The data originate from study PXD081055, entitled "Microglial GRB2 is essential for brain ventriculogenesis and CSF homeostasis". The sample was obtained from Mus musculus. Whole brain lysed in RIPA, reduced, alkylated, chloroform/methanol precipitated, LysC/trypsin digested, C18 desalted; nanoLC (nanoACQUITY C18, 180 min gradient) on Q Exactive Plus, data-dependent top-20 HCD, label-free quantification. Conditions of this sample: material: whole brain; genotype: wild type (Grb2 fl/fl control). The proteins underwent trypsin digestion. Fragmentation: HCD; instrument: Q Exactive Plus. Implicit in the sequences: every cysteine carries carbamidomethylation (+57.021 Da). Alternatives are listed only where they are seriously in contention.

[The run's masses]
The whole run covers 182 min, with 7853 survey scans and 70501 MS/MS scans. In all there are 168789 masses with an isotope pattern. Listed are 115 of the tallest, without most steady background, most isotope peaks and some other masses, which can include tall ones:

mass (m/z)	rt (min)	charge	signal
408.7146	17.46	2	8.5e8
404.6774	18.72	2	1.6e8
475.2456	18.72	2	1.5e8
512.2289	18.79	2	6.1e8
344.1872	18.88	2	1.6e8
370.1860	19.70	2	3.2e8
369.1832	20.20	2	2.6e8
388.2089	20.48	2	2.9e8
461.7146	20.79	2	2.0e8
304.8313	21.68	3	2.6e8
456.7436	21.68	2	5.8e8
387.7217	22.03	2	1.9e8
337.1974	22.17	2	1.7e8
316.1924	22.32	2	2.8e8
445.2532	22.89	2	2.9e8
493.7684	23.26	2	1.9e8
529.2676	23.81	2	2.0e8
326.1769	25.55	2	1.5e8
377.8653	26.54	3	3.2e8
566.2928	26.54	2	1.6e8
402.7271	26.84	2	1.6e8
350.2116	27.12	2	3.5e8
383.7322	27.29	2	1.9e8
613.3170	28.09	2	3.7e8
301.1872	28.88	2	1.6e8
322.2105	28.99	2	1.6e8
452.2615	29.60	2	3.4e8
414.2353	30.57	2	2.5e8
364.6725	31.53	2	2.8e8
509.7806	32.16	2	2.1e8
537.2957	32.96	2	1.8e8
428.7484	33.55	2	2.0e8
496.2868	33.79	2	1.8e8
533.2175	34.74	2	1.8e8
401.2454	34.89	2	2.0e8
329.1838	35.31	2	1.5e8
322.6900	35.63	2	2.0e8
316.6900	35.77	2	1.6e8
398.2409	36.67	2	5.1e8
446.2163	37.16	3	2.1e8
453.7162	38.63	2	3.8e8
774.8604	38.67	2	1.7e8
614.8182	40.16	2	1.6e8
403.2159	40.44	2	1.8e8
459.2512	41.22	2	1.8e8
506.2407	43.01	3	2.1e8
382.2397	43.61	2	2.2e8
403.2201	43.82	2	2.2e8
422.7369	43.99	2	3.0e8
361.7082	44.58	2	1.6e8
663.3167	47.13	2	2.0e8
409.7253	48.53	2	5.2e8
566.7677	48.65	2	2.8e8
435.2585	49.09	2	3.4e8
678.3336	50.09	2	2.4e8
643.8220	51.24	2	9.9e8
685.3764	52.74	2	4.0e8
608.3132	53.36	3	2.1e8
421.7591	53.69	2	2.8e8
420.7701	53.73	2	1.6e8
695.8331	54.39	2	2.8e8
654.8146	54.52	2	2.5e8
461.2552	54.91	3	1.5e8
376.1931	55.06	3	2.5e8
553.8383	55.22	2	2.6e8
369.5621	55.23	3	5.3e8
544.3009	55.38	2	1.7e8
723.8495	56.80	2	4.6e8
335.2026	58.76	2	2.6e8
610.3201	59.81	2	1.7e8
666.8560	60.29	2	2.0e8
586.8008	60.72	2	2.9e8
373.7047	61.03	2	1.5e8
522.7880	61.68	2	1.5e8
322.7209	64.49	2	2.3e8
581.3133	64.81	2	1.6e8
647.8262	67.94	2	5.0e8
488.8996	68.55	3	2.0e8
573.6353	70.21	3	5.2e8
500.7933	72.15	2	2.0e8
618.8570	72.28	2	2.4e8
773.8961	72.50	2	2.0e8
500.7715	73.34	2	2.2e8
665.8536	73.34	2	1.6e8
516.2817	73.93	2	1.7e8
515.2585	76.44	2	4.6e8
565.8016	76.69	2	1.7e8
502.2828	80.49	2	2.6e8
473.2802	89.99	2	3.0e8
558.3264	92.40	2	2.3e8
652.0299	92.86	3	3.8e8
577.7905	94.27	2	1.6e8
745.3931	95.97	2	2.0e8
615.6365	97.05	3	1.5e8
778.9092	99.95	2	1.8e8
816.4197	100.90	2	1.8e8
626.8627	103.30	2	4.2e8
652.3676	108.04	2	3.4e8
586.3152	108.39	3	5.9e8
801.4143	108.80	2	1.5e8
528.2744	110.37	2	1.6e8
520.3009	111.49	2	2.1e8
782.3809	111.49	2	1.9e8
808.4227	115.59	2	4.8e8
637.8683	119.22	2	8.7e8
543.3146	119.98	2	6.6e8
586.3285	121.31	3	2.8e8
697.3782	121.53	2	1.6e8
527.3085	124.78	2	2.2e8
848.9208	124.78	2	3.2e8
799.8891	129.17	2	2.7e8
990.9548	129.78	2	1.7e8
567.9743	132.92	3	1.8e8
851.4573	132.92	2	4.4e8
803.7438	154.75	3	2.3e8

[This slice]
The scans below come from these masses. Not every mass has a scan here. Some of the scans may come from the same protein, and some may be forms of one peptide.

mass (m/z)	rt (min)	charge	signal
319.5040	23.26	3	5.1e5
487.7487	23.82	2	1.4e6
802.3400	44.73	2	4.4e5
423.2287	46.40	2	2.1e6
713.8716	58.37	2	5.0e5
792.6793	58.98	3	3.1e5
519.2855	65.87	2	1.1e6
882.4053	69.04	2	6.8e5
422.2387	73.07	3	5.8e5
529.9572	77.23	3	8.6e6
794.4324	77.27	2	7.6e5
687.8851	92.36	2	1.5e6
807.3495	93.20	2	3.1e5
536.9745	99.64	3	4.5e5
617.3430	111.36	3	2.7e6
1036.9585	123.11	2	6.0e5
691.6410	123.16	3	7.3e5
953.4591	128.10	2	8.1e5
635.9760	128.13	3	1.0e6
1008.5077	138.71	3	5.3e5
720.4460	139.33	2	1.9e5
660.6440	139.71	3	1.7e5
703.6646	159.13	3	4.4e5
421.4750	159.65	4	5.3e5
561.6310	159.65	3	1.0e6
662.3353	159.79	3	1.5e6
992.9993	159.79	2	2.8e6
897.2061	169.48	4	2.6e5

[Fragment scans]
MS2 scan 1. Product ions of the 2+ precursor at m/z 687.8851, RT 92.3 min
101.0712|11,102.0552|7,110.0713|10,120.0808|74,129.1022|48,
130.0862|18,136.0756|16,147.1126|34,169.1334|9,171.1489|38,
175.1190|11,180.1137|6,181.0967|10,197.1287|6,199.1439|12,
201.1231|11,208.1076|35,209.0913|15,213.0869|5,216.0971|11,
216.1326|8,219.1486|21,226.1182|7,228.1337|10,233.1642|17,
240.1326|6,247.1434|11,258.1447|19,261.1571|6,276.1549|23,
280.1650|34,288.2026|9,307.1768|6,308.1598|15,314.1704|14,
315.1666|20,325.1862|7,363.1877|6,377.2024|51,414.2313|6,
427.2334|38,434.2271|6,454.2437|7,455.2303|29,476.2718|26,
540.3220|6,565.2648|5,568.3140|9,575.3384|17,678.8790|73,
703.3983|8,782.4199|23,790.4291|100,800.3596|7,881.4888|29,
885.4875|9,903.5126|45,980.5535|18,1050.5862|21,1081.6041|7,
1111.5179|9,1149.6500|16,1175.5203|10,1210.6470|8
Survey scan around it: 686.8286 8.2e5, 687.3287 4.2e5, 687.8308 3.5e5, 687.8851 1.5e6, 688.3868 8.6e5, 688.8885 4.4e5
Ion assignments: 790.4291 is y7 | 120.0808 is immonium F | 678.8790 is p-H2O²⁺ | 377.2024 is y3 | 129.1022 is y1-H2O | 903.5126 is y8 | 208.1076 is b2-H2O | 147.1126 is y1 | 455.2303 is b4-NH3 | 881.4888 is b8-H2O | 476.2718 is y4 | 782.4199 is b7-H2O | 276.1549 is y2 | 219.1486 is int. VF-CO | 1050.5862 is y9 | 315.1666 is int. SQV | 258.1447 is y2-H2O | 980.5535 is b9-H2O | 130.0862 is y1-NH3 | 233.1642 is int. FI-CO | 575.3384 is y5 | 1149.6500 is y10 | 308.1598 is b3-NH3 | 209.0913 is b2-NH3 | 216.0971 is int. SQ | 201.1231 is int. IS | 101.0712 is a1 | 247.1434 is int. VF | 228.1337 is int. QV | 568.3140 is b5-NH3 | 169.1334 is int. PV-CO | 703.3983 is y6 | 1210.6470 is b11-H2O | 102.0552 is immonium E | 454.2437 is b4-H2O | 226.1182 is b2 | 325.1862 is b3 | 1081.6041 is b10-H2O | 197.1287 is int. PV | 307.1768 is b3-H2O | 261.1571 is int. FI | 414.2313 is int. SQVV
Top candidate: QPVFISQVVTEK (prob. 99%)
Protein: Protein transport protein Sec31A (Sec31a, Q3UPL0)
Likely co-fragmented peptide: VVDLM(ox)AYMASKE, charge 2, m/z 686.83; its peaks: 199.1439 is b2 | 314.1704 is b3 | 363.1877 is y3 | 434.2271 is y4 | 565.2648 is y5

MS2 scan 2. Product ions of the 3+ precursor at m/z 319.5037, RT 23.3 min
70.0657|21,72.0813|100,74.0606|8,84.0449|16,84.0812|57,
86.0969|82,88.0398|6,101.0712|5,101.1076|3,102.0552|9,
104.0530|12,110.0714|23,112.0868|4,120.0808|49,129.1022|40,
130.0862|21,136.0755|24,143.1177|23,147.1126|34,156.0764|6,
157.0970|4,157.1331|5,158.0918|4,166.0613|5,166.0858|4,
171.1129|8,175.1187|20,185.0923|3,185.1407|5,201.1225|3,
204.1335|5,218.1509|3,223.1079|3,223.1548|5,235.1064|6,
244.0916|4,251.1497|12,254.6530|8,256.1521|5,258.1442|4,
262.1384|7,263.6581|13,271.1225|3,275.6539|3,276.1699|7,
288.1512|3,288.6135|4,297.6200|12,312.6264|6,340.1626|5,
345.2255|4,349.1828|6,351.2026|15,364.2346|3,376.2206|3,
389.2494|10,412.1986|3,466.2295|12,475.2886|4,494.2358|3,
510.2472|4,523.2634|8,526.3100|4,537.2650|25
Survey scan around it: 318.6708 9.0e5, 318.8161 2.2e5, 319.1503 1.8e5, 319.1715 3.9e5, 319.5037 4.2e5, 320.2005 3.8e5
Ion assignments: 72.0813 is immonium V | 86.0969 is immonium L/I | 84.0812 is immonium K-NH3 | 129.1022 is a2 | 147.1126 is y1 | 110.0714 is immonium H | 130.0862 is y1-NH3 | 84.0449 is immonium Q-NH3 | 104.0530 is immonium M | 74.0606 is y1²⁺ | 101.0712 is immonium Q | 204.1335 is y2 | 157.0970 is b2 | 101.1076 is immonium K
Top candidate: VGQSIMHGK (prob. 60%)
Protein: Adenylate cyclase type 9 (Adcy9, P51830), if the peptide is right

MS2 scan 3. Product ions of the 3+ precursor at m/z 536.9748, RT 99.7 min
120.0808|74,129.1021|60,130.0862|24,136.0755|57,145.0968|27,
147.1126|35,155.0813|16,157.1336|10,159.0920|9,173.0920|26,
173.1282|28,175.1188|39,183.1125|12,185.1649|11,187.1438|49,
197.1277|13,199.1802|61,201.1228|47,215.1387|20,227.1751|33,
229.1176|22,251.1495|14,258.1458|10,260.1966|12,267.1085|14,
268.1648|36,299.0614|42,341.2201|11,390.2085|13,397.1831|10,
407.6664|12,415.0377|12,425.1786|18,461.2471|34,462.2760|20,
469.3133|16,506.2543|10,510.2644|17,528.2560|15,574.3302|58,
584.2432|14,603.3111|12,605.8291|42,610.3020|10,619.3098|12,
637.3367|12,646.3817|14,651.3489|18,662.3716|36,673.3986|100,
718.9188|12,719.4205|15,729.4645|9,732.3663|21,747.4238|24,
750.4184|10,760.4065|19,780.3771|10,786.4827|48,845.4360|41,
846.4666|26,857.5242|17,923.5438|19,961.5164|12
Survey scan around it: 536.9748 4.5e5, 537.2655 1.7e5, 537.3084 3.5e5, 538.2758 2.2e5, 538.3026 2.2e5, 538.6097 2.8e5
Ion assignments: 673.3986 is y7 | 574.3302 is y6 | 786.4827 is y8 | 605.8291 is y12²⁺ | 175.1188 is y1 | 268.1648 is b3-H2O | 662.3716 is y13²⁺ | 461.2471 is y5 | 145.0968 is a2 | 173.0920 is b2 | 462.2760 is y9²⁺ | 923.5438 is y9 | 425.1786 is int. SAEH | 155.0813 is b2-H2O | 719.4205 is y14²⁺ iso1 | 390.2085 is y4 | 718.9188 is y14²⁺
Top candidate: ATLLSAEHIVIATGGR (prob. 99%)
Protein: Thioredoxin reductase 2, mitochondrial (Txnrd2, Q9JLT4)

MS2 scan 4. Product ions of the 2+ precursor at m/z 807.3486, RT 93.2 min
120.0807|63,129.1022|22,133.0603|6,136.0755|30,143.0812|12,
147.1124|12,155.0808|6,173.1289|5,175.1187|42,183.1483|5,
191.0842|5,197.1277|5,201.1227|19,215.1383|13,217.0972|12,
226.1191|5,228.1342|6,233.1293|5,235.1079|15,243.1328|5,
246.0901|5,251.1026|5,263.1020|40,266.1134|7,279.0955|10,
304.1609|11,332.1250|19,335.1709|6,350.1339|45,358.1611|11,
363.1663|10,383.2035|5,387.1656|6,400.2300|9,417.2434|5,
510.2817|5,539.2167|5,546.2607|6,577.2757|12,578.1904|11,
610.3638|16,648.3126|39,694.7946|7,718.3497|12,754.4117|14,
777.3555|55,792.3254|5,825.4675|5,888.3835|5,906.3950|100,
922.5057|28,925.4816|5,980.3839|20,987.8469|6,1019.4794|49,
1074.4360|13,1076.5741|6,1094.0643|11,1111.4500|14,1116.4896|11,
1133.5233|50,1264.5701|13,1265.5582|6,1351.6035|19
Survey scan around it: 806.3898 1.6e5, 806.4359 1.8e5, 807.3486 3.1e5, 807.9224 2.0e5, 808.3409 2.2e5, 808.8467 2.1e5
Ion assignments: 906.3950 is y7 | 120.0807 is immonium F | 777.3555 is y6 | 1133.5233 is y9 | 1019.4794 is y8 | 350.1339 is b3 | 175.1187 is y1 | 263.1020 is b2 | 648.3126 is y5 | 1351.6035 is y11 | 332.1250 is b3-H2O | 235.1079 is a2 | 1264.5701 is y10 | 215.1383 is int. LE-CO | 577.2757 is y4 | 578.1904 is b5-NH3 | 304.1609 is y2 | 1116.4896 is y9-NH3 | 228.1342 is int. NL | 246.0901 is int. MN | 888.3835 is y7-H2O | 243.1328 is int. LE | 417.2434 is y3
Top candidate: FDSMNLEEACLER (prob. 99%)
Protein: Adenylate cyclase type 9 (Adcy9, P51830)

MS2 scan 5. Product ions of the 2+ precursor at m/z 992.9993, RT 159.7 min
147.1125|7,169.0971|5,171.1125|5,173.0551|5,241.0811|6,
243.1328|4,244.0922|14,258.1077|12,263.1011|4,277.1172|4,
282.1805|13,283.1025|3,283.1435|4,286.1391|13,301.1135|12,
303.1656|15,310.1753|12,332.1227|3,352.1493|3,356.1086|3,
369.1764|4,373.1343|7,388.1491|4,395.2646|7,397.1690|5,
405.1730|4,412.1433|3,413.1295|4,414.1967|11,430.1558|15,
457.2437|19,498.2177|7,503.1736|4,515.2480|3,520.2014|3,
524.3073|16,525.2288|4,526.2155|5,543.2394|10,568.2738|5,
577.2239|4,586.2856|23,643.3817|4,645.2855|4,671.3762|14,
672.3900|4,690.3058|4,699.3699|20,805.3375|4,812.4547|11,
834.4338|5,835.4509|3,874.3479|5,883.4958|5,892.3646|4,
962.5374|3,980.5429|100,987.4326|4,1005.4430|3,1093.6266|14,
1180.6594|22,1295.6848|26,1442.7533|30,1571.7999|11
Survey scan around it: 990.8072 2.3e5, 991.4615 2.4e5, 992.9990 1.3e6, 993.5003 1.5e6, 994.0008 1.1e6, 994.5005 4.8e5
Ion assignments: 980.5429 is y8 | 1442.7533 is y12 | 1295.6848 is y11 | 586.2856 is y4 | 1180.6594 is y10 | 699.3699 is y5 | 457.2437 is y3 | 524.3073 is int. PALLE | 430.1558 is int. GDQE | 1093.6266 is y9 | 671.3762 is int. PALLEF | 244.0922 is int. DQ | 282.1805 is int. LPA | 286.1391 is b3 | 310.1753 is y2 | 301.1135 is int. GDQ | 258.1077 is int. QE | 1571.7999 is y13 | 812.4547 is y6 | 414.1967 is b4 | 543.2394 is b5 | 395.2646 is int. LPAL | 147.1125 is y1 | 373.1343 is int. DQE | 526.2155 is b5-NH3 | 883.4958 is y7 | 874.3479 is b8-H2O | 397.1690 is b4-NH3 | 171.1125 is b2 | 568.2738 is y4-H2O | 169.0971 is int. PA | 173.0551 is int. GD | 805.3375 is b7 | 525.2288 is b5-H2O | 892.3646 is b8 | 690.3058 is b6 | 243.1328 is int. LE | 263.1011 is int. FD | 405.1730 is int. QEF | 277.1172 is int. EF | 987.4326 is b9-H2O | 520.2014 is int. DQEF | 1005.4430 is b9 | 962.5374 is y8-H2O | 515.2480 is a5
Top candidate: IGDQEFDSLPALLEFYK (prob. 99%)
Protein: Adapter molecule crk (Crk, Q64010)

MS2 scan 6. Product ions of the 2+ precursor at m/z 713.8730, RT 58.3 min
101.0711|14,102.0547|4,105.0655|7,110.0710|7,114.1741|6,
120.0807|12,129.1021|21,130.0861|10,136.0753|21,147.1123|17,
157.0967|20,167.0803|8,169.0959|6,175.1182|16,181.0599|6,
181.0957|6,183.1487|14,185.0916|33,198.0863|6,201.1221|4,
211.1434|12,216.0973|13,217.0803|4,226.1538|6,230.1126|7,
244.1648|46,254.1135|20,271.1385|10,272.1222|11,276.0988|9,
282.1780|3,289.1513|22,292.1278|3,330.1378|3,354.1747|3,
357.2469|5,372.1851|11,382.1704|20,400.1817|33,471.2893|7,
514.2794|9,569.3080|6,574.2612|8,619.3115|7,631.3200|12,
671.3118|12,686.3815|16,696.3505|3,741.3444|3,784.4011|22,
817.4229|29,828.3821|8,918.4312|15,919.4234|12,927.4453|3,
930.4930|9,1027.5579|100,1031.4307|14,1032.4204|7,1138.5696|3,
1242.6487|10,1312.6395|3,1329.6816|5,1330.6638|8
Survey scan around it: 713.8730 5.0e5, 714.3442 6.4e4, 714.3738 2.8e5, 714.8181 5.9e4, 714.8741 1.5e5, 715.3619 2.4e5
Ion assignments: 1027.5579 is y9 | 244.1648 is y2 | 400.1817 is b4 | 185.0916 is b2 | 817.4229 is y7 | 129.1021 is y1-H2O | 254.1135 is b3-H2O | 157.0967 is a2 | 382.1704 is b4-H2O | 147.1123 is y1 | 686.3815 is y6 | 183.1487 is int. PI-CO | 101.0711 is immonium Q | 216.0973 is int. SQ | 211.1434 is int. PI | 671.3118 is int. PIMSQN | 272.1222 is b3 | 372.1851 is a4 | 1242.6487 is y11 | 130.0861 is y1-NH3 | 930.4930 is y8 | 514.2794 is y9²⁺ | 167.0803 is b2-H2O | 828.3821 is b8 | 471.2893 is y4 | 198.0863 is int. SQ-H2O | 226.1538 is y2-H2O | 569.3080 is y10-H2O²⁺ | 357.2469 is y3 | 1329.6816 is y12 | 330.1378 is int. SQN | 1312.6395 is y12-NH3
Top candidate: PSSQPIMSQNLPK (prob. 99%)
Protein: SLIT-ROBO Rho GTPase-activating protein 2 (Srgap2, Q91Z67)

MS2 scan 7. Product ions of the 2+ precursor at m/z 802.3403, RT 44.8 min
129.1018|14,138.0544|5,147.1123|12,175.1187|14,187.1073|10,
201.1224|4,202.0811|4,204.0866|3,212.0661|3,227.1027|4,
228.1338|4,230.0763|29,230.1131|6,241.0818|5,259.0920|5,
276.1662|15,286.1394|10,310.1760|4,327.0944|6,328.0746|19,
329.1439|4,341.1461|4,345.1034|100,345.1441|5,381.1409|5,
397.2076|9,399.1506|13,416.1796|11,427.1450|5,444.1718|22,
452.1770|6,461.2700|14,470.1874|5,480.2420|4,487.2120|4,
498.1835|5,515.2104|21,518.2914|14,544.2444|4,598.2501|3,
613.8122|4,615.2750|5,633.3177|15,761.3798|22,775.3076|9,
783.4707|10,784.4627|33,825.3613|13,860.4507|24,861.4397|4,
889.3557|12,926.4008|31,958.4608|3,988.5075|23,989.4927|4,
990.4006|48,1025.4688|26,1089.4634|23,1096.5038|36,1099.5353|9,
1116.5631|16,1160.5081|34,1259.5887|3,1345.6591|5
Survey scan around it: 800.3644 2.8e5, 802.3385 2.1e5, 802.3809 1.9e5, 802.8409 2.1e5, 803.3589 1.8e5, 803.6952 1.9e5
Ion assignments: 345.1034 is b3 | 990.4006 is y8 | 1096.5038 is y10-CH4SO | 1160.5081 is y10 | 926.4008 is y8-CH4SO | 230.0763 is b2 | 1025.4688 is y9-CH4SO | 1089.4634 is y9 | 444.1718 is b4 | 515.2104 is b5 | 328.0746 is b3-NH3 | 129.1018 is y1-H2O | 147.1123 is y1 | 889.3557 is y7 | 416.1796 is a4 | 286.1394 is int. DVA | 775.3076 is y6 | 397.2076 is y3 | 327.0944 is b3-H2O | 498.1835 is b5-NH3 | 427.1450 is b4-NH3 | 615.2750 is y5 | 201.1224 is int. VT | 480.2420 is y4-CH4SO | 202.0811 is a2 | 487.2120 is a5 | 329.1439 is int. NDV | 310.1760 is y2 | 544.2444 is y4 | 212.0661 is b2-H2O | 598.2501 is y5-NH3 | 1259.5887 is y11
Top candidate: DNDVAVTNCAM(ox)SYK (prob. 99%)
Protein: Tenascin-R (Tnr, Q8BYI9)

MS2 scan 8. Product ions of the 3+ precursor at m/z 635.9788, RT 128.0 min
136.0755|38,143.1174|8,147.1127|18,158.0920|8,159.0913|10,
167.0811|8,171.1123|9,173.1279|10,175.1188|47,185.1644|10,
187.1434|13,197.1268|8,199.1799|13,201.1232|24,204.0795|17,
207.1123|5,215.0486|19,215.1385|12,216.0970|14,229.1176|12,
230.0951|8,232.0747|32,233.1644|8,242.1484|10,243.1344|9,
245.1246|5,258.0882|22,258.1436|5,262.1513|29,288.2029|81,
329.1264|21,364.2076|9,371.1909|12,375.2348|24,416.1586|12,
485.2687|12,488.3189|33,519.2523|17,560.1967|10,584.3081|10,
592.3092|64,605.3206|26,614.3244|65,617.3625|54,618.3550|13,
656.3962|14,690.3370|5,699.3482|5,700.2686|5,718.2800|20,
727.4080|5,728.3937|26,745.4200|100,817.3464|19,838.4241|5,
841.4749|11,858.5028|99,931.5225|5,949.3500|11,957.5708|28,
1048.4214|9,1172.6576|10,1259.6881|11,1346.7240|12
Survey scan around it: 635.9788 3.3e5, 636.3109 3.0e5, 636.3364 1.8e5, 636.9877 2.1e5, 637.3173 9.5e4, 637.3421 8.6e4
Ion assignments: 745.4200 is y6 | 858.5028 is y7 | 617.3625 is y5 | 175.1188 is y1 | 488.3189 is y4 | 232.0747 is b2 | 262.1513 is y2 | 957.5708 is y8 | 728.3937 is y6-NH3 | 375.2348 is y3 | 201.1232 is int. LS | 258.0882 is int. CP | 329.1264 is b3 | 204.0795 is a2 | 216.0970 is int. SQ | 1346.7240 is y12 | 416.1586 is int. PCAS | 371.1909 is int. LQE | 215.1385 is int. EL-CO | 1259.6881 is y11 | 949.3500 is b9 | 841.4749 is y7-NH3 | 1172.6576 is y10 | 173.1279 is int. LS-CO | 242.1484 is int. LQ | 560.1967 is b5 | 364.2076 is y6-H2O²⁺ | 1048.4214 is b10 | 243.1344 is int. EL | 158.0920 is y1-NH3 | 230.0951 is int. CP-CO | 245.1246 is y2-NH3 | 727.4080 is y6-H2O
Top candidate: ACPCASSSQVLQELLSR (prob. 99%)
Protein: Tenascin-R (Tnr, Q8BYI9)

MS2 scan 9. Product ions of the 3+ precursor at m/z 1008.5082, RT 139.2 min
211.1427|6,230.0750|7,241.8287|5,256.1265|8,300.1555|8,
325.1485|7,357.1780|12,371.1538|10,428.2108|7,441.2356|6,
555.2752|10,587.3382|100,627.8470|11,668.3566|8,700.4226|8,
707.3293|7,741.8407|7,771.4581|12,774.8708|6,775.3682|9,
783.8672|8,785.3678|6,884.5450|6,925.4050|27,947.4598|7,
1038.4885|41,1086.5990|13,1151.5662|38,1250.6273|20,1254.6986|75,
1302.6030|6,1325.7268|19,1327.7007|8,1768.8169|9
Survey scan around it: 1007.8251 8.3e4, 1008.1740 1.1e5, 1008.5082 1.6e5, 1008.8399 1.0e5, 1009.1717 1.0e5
Ion assignments: nothing assigned
Top candidate: unidentified

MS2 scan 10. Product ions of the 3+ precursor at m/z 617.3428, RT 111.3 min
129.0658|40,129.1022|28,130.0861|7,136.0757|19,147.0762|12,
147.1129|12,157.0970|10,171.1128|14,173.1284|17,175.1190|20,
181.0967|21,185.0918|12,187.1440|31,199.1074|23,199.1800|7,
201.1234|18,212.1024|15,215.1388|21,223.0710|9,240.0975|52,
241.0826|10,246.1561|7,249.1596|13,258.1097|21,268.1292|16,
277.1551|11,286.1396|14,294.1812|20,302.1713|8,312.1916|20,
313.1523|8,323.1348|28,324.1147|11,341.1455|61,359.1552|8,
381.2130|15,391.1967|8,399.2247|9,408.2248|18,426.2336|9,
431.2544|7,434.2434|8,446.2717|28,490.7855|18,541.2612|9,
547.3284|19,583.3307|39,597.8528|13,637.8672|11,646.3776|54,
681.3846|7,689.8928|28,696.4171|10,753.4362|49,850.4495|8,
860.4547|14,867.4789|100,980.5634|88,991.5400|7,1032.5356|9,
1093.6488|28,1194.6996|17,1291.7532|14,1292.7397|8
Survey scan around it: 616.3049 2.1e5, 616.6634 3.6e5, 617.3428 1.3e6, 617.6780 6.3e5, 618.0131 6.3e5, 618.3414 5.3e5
Ion assignments: 867.4789 is y8 | 980.5634 is y9 | 341.1455 is b3-H2O | 646.3776 is y12²⁺ | 240.0975 is b2-H2O | 753.4362 is y7 | 583.3307 is y5 | 187.1440 is int. TL-CO | 1093.6488 is y10 | 446.2717 is y4 | 689.8928 is y13²⁺ | 199.1074 is int. PT | 181.0967 is int. PT-H2O | 258.1097 is b2 | 215.1388 is int. TL | 312.1916 is int. PTI | 294.1812 is int. PTI-H2O | 175.1190 is y1 | 547.3284 is y10²⁺ | 201.1234 is int. LS | 490.7855 is y9²⁺ | 173.1284 is int. LS-CO | 1194.6996 is y11 | 268.1292 is int. SPT-H2O | 1291.7532 is y12 | 171.1128 is int. GL | 286.1396 is int. SPT | 597.8528 is y11²⁺ | 185.0918 is int. SP | 637.8672 is y12-NH3²⁺ | 696.4171 is y6 | 241.0826 is b2-NH3 | 157.0970 is int. SP-CO | 541.2612 is b5-H2O | 399.2247 is int. TLSP | 302.1713 is int. TLS | 359.1552 is b3 | 850.4495 is y8-NH3 | 434.2434 is y8²⁺ | 246.1561 is y2 | 681.3846 is y13-NH3²⁺
Top candidate: EQTLSPTIINGLHSIAR (prob. 99%)
Protein: Protein transport protein Sec31A (Sec31a, Q3UPL0)

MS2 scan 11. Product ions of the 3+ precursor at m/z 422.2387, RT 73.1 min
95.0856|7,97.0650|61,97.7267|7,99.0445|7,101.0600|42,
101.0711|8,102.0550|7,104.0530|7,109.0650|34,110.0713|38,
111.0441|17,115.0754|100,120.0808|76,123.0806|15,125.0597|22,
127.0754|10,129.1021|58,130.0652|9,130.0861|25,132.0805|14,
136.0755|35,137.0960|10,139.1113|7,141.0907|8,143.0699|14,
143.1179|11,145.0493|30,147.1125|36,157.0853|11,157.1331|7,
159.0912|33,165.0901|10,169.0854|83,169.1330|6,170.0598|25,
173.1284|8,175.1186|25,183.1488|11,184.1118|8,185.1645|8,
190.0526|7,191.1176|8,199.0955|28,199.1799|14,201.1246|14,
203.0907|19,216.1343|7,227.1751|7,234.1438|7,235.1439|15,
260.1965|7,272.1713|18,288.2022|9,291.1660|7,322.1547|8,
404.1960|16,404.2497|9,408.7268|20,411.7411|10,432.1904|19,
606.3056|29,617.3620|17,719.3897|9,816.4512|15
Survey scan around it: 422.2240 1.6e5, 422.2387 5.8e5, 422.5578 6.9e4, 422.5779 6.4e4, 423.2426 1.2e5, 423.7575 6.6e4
Ion assignments: nothing assigned
Top candidate: no peptide assigned

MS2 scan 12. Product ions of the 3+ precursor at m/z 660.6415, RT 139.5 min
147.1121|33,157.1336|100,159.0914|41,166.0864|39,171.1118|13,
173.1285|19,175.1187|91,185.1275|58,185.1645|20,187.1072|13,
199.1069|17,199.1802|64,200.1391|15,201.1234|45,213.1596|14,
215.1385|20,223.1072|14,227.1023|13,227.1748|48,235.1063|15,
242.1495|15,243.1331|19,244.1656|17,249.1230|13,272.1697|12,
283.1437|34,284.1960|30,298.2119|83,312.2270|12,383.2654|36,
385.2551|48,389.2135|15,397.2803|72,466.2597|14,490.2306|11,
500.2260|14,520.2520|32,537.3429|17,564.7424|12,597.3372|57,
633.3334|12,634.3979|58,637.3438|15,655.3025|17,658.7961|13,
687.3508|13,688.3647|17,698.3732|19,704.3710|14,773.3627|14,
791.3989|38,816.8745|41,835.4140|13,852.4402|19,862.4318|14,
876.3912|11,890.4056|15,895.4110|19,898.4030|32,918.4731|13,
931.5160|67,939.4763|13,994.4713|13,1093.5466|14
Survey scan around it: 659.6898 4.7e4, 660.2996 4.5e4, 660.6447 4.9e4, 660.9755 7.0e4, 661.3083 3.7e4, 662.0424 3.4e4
Ion assignments: 157.1336 is a2 | 175.1187 is y1 | 185.1275 is b2 | 159.0914 is immonium W | 816.8745 is y13²⁺ | 898.4030 is y14²⁺ | 284.1960 is int. ILG | 852.4402 is y6 | 637.3438 is y4 | 773.3627 is y12²⁺ | 835.4140 is y6-NH3
Top candidate: ALYSNILGEENTYLWR plus a calcium ion in place of two protons (+37.947 Da), site not determined (prob. 40%)
Protein: Solute carrier family 25 member 3 (Slc25a3, Q8VEM8), if the peptide is right

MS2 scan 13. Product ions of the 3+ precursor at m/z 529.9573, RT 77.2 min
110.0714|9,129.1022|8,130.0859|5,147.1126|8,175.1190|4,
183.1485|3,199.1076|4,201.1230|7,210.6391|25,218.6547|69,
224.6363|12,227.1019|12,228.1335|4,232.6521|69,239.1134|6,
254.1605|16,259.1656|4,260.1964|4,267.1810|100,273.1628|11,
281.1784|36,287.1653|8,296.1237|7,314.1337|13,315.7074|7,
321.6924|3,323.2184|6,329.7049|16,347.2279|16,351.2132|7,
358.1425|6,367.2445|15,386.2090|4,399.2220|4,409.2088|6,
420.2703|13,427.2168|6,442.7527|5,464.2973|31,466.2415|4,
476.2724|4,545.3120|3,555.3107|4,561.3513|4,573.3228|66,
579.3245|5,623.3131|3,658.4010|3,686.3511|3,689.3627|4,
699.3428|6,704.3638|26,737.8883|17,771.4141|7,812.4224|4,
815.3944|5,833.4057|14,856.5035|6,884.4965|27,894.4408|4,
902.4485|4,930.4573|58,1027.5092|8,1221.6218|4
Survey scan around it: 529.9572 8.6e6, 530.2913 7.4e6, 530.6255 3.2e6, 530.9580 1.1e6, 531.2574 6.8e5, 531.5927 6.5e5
Ion assignments: 232.6521 is b4²⁺ | 573.3228 is y5 | 930.4573 is y8 | 281.1784 is b5²⁺ | 464.2973 is b4 | 884.4965 is b8 | 704.3638 is y6 | 737.8883 is y13²⁺ | 254.1605 is int. PR | 329.7049 is b6²⁺ | 347.2279 is y3 | 367.2445 is b3 | 833.4057 is y7 | 314.1337 is int. PES | 227.1019 is int. PE | 147.1126 is y1 | 287.1653 is y5²⁺ | 1027.5092 is y9 | 129.1022 is y1-H2O | 201.1230 is int. SL | 351.2132 is int. PRP | 296.1237 is int. PES-H2O | 856.5035 is a8 | 427.2168 is int. PESL | 358.1425 is int. PEM | 815.3944 is y7-H2O | 130.0859 is y1-NH3 | 442.7527 is b8²⁺ | 199.1076 is int. PE-CO | 476.2724 is y4 | 555.3107 is y5-H2O | 1221.6218 is y11 | 561.3513 is b5 | 689.3627 is y12²⁺ | 175.1190 is b3-H2O²⁺ | 260.1964 is y2 | 183.1485 is a2 | 658.4010 is b6 | 686.3511 is y6-H2O
Top candidate: LPRPPPPEMPESLK (prob. 99%)
Protein: Solute carrier family 25 member 3 (Slc25a3, Q8VEM8)

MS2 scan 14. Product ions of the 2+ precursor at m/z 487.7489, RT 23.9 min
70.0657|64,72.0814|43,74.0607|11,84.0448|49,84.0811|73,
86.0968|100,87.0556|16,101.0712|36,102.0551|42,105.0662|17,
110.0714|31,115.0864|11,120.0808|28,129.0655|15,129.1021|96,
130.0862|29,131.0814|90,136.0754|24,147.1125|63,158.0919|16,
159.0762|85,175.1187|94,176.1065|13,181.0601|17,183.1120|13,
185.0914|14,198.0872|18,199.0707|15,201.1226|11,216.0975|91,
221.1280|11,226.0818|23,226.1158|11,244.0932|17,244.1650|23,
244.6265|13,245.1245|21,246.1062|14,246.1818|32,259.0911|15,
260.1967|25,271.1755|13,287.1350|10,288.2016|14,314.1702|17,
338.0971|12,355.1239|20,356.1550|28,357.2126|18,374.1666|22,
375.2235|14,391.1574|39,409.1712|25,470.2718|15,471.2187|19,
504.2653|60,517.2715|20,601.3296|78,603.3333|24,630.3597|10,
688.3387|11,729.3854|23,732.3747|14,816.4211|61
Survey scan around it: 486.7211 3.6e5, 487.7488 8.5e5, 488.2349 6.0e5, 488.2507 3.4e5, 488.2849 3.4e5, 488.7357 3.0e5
Ion assignments: 86.0968 is immonium L/I | 175.1187 is y1 | 84.0811 is immonium K-NH3 | 84.0448 is immonium E-H2O | 102.0551 is immonium E | 517.2715 is y4 | 87.0556 is immonium N | 158.0919 is y1-NH3 | 288.2016 is y2 | 271.1755 is y2-NH3 | 287.1350 is b5²⁺
Top candidate: KEAEDNLR (prob. 90%)
Protein: Asparagine--tRNA ligase, cytoplasmic (Nars1, Q8BP47) (or a close relative)

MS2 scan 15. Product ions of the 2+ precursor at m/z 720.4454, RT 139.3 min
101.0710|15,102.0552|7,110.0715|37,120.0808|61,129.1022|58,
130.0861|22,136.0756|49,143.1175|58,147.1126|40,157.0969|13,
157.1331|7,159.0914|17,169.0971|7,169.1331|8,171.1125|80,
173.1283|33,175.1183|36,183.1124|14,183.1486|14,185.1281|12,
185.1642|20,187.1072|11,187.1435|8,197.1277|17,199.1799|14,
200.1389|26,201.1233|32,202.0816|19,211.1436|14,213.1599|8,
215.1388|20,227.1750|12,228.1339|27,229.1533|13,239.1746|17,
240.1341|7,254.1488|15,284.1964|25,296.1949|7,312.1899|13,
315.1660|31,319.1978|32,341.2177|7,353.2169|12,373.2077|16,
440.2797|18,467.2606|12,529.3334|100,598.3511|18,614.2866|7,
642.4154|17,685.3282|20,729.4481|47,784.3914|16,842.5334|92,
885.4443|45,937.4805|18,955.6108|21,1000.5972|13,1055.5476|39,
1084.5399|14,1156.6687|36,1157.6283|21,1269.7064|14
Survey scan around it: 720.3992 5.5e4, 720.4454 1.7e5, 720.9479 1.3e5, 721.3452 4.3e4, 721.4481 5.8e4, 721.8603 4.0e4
Ion assignments: 529.3334 is y5 | 842.5334 is y8 | 171.1125 is b2 | 129.1022 is y1-H2O | 143.1175 is a2 | 729.4481 is y7 | 147.1126 is y1 | 319.1978 is y3 | 201.1233 is y2-NH3 | 315.1660 is int. ISN | 200.1389 is y2-H2O | 284.1964 is b3 | 130.0861 is y1-NH3 | 955.6108 is y9 | 598.3511 is b6 | 642.4154 is y6 | 312.1899 is int. PIT | 467.2606 is b5-H2O | 353.2169 is b4-H2O | 341.2177 is int. NIL
Top candidate: AVISNILSLPITAK (prob. 99%)
Protein: Tenascin-R (Tnr, Q8BYI9)

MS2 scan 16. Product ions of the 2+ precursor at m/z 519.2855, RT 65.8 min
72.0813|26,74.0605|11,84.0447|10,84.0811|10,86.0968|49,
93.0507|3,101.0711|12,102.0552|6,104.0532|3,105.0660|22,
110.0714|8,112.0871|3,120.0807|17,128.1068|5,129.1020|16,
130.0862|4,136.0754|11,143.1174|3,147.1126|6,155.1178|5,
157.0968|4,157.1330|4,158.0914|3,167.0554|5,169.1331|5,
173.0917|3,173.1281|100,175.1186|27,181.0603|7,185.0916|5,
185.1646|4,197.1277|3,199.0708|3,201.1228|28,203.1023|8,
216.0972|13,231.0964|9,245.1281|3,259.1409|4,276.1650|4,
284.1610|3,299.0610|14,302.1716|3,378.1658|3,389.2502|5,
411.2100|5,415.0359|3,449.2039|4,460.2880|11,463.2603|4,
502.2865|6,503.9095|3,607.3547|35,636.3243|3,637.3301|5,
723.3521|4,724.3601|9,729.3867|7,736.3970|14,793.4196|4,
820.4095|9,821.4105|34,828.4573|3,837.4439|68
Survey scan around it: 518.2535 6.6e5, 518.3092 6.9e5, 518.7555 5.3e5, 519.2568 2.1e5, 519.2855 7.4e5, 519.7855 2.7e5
Ion assignments: 173.1281 is a2 | 837.4439 is y7 | 86.0968 is immonium L/I | 607.3547 is y5 | 201.1228 is b2 | 175.1186 is y1 | 72.0813 is immonium V | 120.0807 is immonium F | 736.3970 is y6 | 460.2880 is y4 | 74.0605 is a1 | 84.0447 is immonium E-H2O | 231.0964 is int. TE | 203.1023 is int. TE-CO | 102.0552 is immonium E | 389.2502 is y3 | 449.2039 is int. TEFA | 276.1650 is y2 | 259.1409 is y2-NH3 | 158.0914 is y1-NH3 | 302.1716 is b3 | 378.1658 is int. TEF | 112.0871 is immonium R-NH3 | 284.1610 is b3-H2O
Top candidate: TVTEFAITR (prob. 99%)
Protein: Tenascin-R (Tnr, Q8BYI9)

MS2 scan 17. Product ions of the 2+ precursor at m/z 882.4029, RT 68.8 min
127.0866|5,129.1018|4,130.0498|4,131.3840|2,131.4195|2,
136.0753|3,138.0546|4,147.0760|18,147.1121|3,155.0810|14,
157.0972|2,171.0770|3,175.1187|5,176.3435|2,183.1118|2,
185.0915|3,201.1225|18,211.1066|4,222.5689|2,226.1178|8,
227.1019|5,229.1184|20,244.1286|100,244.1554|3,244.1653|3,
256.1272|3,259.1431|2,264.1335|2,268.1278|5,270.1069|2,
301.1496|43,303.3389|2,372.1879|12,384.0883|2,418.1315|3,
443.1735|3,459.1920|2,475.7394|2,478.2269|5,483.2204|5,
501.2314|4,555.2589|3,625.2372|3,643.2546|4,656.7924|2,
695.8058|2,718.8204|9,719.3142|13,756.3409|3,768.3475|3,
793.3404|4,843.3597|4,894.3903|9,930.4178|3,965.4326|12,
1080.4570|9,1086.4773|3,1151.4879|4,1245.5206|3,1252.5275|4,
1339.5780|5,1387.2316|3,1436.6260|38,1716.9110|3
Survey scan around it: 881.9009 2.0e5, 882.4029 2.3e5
Ion assignments: 1436.6260 is y13 | 229.1184 is b2 | 201.1225 is a2 | 965.4326 is y8 | 894.3903 is y7 | 718.8204 is y13²⁺ | 1080.4570 is y9 | 483.2204 is y8²⁺ | 175.1187 is y1 | 1339.5780 is y12 | 478.2269 is y4 | 793.3404 is y6 | 1151.4879 is y10 | 1252.5275 is y11 | 211.1066 is b2-H2O | 768.3475 is y14²⁺
Top candidate: EVVPSTADATWESESR (prob. 90%)
Protein: Neurocan core protein (Ncan, P55066)

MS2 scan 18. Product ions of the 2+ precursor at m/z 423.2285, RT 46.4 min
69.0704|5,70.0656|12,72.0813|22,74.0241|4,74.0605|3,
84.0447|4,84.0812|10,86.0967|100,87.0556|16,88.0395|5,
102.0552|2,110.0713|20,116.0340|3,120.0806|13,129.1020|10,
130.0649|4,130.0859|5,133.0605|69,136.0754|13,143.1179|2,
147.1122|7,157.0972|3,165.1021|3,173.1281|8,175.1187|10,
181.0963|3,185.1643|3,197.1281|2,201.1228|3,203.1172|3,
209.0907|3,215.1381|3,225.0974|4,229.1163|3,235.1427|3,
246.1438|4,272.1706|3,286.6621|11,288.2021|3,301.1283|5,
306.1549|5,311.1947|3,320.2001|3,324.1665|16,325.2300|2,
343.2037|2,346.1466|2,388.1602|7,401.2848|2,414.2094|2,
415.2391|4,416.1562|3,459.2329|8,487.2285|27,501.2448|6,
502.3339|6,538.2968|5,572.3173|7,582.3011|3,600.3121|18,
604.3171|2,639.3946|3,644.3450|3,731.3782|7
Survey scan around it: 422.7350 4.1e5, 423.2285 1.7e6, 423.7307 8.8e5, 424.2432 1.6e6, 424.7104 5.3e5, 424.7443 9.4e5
Ion assignments: 86.0967 is immonium L/I | 133.0605 is y1 | 487.2285 is b4 | 72.0813 is immonium V | 110.0713 is immonium H | 600.3121 is b5 | 324.1665 is b3 | 87.0556 is immonium N | 136.0754 is immonium Y | 459.2329 is a4 | 388.1602 is int. SHY | 572.3173 is a5 | 501.2448 is int. SHYI | 306.1549 is b3-H2O | 301.1283 is int. HY | 246.1438 is y2 | 225.0974 is int. SH | 229.1163 is y2-NH3 | 116.0340 is y1-NH3 | 582.3011 is b5-H2O | 414.2094 is int. HYI
Top candidate: VSHYIIN (prob. 90%)
Protein: Adapter molecule crk (Crk, Q64010) (or a close relative)

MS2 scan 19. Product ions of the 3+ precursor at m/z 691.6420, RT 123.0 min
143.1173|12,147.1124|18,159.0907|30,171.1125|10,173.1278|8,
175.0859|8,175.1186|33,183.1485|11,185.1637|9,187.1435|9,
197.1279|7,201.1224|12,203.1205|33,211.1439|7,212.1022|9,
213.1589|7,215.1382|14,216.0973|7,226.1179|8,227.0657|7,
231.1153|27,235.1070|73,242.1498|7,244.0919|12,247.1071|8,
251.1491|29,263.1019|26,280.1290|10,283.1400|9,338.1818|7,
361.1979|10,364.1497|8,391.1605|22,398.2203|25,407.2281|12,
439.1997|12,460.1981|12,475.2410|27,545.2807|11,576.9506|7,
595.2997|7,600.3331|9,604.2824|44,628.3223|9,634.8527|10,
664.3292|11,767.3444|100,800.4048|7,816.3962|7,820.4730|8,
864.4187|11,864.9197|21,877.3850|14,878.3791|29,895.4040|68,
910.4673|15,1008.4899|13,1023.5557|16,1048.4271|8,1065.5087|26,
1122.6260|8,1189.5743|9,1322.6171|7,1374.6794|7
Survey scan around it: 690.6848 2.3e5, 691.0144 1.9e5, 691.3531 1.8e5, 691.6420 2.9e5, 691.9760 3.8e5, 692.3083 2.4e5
Ion assignments: 767.3444 is y5 | 235.1070 is a2 | 895.4040 is y6 | 604.2824 is y4 | 175.1186 is y1 | 159.0907 is immonium W | 878.3791 is y6-NH3 | 475.2410 is y3 | 1065.5087 is y8 | 263.1019 is b2 | 391.1605 is b3 | 877.3850 is y6-H2O | 1008.4899 is y7 | 439.1997 is y6-H2O²⁺ | 143.1173 is int. GL-CO | 244.0919 is int. EN | 171.1125 is int. GL | 361.1979 is y2 | 216.0973 is int. NT | 242.1498 is int. LQ
Top candidate: DFQWTDNTGLQYENWR (prob. 99%)
Protein: Neurocan core protein (Ncan, P55066)

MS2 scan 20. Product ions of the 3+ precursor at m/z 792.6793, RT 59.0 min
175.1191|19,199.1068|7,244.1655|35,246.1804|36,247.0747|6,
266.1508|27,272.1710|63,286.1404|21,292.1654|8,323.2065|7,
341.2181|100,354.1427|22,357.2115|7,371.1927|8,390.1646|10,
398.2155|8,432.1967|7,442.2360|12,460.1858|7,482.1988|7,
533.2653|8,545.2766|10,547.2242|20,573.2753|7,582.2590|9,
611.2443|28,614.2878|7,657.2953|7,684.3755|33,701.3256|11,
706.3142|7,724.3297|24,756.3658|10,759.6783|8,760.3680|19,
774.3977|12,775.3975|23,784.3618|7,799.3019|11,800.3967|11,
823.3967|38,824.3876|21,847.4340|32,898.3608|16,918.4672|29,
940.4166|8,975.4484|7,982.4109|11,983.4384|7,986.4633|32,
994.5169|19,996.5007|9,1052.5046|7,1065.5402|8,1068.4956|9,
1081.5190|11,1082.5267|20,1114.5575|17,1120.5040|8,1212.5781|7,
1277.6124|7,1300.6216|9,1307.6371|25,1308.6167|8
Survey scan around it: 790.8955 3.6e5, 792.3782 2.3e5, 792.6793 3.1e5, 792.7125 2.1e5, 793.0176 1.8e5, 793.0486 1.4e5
Ion assignments: nothing assigned
Top candidate: unassigned

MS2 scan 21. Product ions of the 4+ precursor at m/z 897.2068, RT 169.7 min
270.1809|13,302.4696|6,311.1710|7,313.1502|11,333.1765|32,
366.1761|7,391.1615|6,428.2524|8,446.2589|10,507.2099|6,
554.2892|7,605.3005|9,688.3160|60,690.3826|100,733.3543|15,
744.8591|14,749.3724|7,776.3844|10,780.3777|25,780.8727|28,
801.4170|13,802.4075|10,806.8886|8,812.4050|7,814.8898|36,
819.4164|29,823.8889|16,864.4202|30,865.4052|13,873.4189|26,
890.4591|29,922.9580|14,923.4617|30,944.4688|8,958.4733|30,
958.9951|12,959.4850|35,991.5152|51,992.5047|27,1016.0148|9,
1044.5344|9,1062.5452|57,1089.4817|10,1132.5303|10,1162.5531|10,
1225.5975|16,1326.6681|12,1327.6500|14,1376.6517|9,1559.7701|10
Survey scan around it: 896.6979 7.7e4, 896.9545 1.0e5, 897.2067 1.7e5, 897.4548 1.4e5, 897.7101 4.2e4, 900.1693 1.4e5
Ion assignments: nothing assigned
Top candidate: not identified
Part of the spectrum fits: VKVENHYDFQDIASVVALTQTYATAEPFIDAK, charge 4, m/z 896.70; its peaks: 333.1765 is y3 | 446.2589 is y4 | 690.3826 is y6 | 890.4591 is y8 | 991.5152 is y9 | 1062.5452 is y10

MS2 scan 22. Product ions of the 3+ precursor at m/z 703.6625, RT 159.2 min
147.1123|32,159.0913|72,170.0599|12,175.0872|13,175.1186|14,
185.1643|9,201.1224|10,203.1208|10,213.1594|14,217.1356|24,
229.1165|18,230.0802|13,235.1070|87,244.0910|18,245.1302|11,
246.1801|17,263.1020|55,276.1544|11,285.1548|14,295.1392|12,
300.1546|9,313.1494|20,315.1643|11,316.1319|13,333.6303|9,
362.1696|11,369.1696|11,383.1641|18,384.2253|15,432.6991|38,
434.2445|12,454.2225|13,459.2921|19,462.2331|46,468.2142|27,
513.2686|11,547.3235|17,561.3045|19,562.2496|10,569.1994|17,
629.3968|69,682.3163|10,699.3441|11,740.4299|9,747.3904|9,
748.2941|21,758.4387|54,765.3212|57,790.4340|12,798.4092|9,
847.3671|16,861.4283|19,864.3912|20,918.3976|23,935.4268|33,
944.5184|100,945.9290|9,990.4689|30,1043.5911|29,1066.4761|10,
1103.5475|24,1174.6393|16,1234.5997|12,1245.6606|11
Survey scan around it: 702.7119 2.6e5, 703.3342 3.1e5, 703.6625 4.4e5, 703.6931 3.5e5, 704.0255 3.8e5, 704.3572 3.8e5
Ion assignments: 235.1070 is a2 | 159.0913 is immonium W | 263.1020 is b2 | 462.2331 is y3 | 147.1123 is y1 | 990.4689 is y7 | 1103.5475 is y8 | 313.1494 is int. PSQ | 561.3045 is y4 | 861.4283 is y6 | 295.1392 is int. PSQ-H2O | 1234.5997 is y9 | 362.1696 is b3 | 276.1544 is y2 | 562.2496 is b5 | 300.1546 is int. VEA
Top candidate: DFVEAPSQMLENWVWEK picked at isotope +1 (prob. 80%) / DFVEAPSQ(deam)MLENWVWEK (prob. 10%)
Protein: Thimet oligopeptidase (Thop1, Q8C1A5)

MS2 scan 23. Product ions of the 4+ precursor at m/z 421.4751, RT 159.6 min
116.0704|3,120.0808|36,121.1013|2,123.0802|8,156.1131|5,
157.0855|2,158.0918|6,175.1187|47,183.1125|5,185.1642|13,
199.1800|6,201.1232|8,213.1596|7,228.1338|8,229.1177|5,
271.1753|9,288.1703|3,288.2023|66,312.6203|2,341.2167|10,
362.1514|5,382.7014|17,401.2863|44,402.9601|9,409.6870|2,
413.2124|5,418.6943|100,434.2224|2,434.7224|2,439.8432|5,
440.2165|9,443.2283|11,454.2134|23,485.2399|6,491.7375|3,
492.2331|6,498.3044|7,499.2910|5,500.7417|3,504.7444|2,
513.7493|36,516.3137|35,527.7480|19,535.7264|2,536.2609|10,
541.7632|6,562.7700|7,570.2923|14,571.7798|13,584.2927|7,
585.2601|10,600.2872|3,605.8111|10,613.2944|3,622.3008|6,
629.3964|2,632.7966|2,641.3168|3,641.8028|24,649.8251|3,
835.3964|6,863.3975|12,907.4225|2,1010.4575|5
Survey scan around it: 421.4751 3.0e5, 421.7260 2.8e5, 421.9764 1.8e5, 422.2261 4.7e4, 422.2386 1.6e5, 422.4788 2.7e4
Ion assignments: 288.2023 is y2 | 175.1187 is y1 | 401.2863 is y3 | 120.0808 is immonium F | 516.3137 is y4 | 527.7480 is y9-NH3²⁺ | 571.7798 is y10²⁺ | 185.1642 is a2 | 536.2609 is y9²⁺ | 341.2167 is b3 | 271.1753 is y2-NH3 | 228.1338 is int. VQ | 201.1232 is int. VT | 498.3044 is y4-H2O | 213.1596 is b2 | 562.7700 is y10-H2O²⁺ | 492.2331 is y8-NH3²⁺ | 158.0918 is y1-NH3 | 622.3008 is y11²⁺ | 183.1125 is int. VT-H2O | 499.2910 is y4-NH3 | 229.1177 is int. LD | 500.7417 is y8²⁺ | 613.2944 is y11-H2O²⁺ | 491.7375 is y8-H2O²⁺ | 629.3964 is y5 | 907.4225 is b9
Top candidate: IVQVTAADAFLDLIR, carrying a calcium ion in place of two protons (+37.947 Da) at an undetermined site (prob. 90%)
Protein: Excitatory amino acid transporter 1 (Slc1a3, P56564)

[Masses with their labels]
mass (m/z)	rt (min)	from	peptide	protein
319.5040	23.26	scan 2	VGQSIMHGK (uncertain)	Adcy9, if the peptide is right
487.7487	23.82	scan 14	KEAEDNLR	Nars1 (or a close relative)
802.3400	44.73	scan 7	DNDVAVTNCAM(ox)SYK	Tnr
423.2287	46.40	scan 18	VSHYIIN	Crk (or a close relative)
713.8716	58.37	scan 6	PSSQPIMSQNLPK	Srgap2
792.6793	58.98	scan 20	no label	-
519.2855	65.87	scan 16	TVTEFAITR	Tnr
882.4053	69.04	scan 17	EVVPSTADATWESESR	Ncan
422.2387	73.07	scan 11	no label	-
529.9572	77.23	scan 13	LPRPPPPEMPESLK	Slc25a3
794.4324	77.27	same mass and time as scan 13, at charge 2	LPRPPPPEMPESLK	Slc25a3
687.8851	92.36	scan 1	QPVFISQVVTEK	Sec31a
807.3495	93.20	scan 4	FDSMNLEEACLER	Adcy9
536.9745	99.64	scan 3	ATLLSAEHIVIATGGR	Txnrd2
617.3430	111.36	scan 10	EQTLSPTIINGLHSIAR	Sec31a
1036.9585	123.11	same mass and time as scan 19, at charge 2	DFQWTDNTGLQYENWR	Ncan
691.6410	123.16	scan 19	DFQWTDNTGLQYENWR	Ncan
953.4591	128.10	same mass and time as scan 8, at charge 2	ACPCASSSQVLQELLSR	Tnr
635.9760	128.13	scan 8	ACPCASSSQVLQELLSR	Tnr
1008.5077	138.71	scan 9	no label	-
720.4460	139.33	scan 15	AVISNILSLPITAK	Tnr
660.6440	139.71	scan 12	ALYSNILGEENTYLWR with a calcium ion in place of two protons (+37.947 Da); the site is not settled (only a guess)	Slc25a3, if the peptide is right
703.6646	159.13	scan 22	DFVEAPSQMLENWVWEK picked at isotope +1 (uncertain)	Thop1
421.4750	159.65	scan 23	IVQVTAADAFLDLIR + a calcium ion in place of two protons (+37.947 Da) (site open)	Slc1a3
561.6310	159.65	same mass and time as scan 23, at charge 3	IVQVTAADAFLDLIR with a calcium ion in place of two protons (+37.947 Da); the site is not settled	Slc1a3
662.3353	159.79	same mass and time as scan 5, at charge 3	IGDQEFDSLPALLEFYK	Crk
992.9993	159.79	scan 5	IGDQEFDSLPALLEFYK	Crk
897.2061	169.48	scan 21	no label	-

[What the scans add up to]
- Scans 1 and 10: 2 peptides of Protein transport protein Sec31A (Sec31a, Q3UPL0). These scans cover residues 424-435 and 1169-1185 of its 1230 residues.
- Scans 5 and 18: 2 peptides of Adapter molecule crk (Crk, Q64010). These scans cover residues 57-63 and 89-105 of its 304 residues. 1 of the peptides could also come from a close relative.
- Scans 7, 8, 15 and 16: 4 peptides of Tenascin-R (Tnr, Q8BYI9). These scans cover residues 124-140, 397-410, 914-922 and 1282-1295 of its 1358 residues.
- Scans 17 and 19: 2 peptides of Neurocan core protein (Ncan, P55066). These scans cover residues 829-844 and 1107-1122 of its 1268 residues.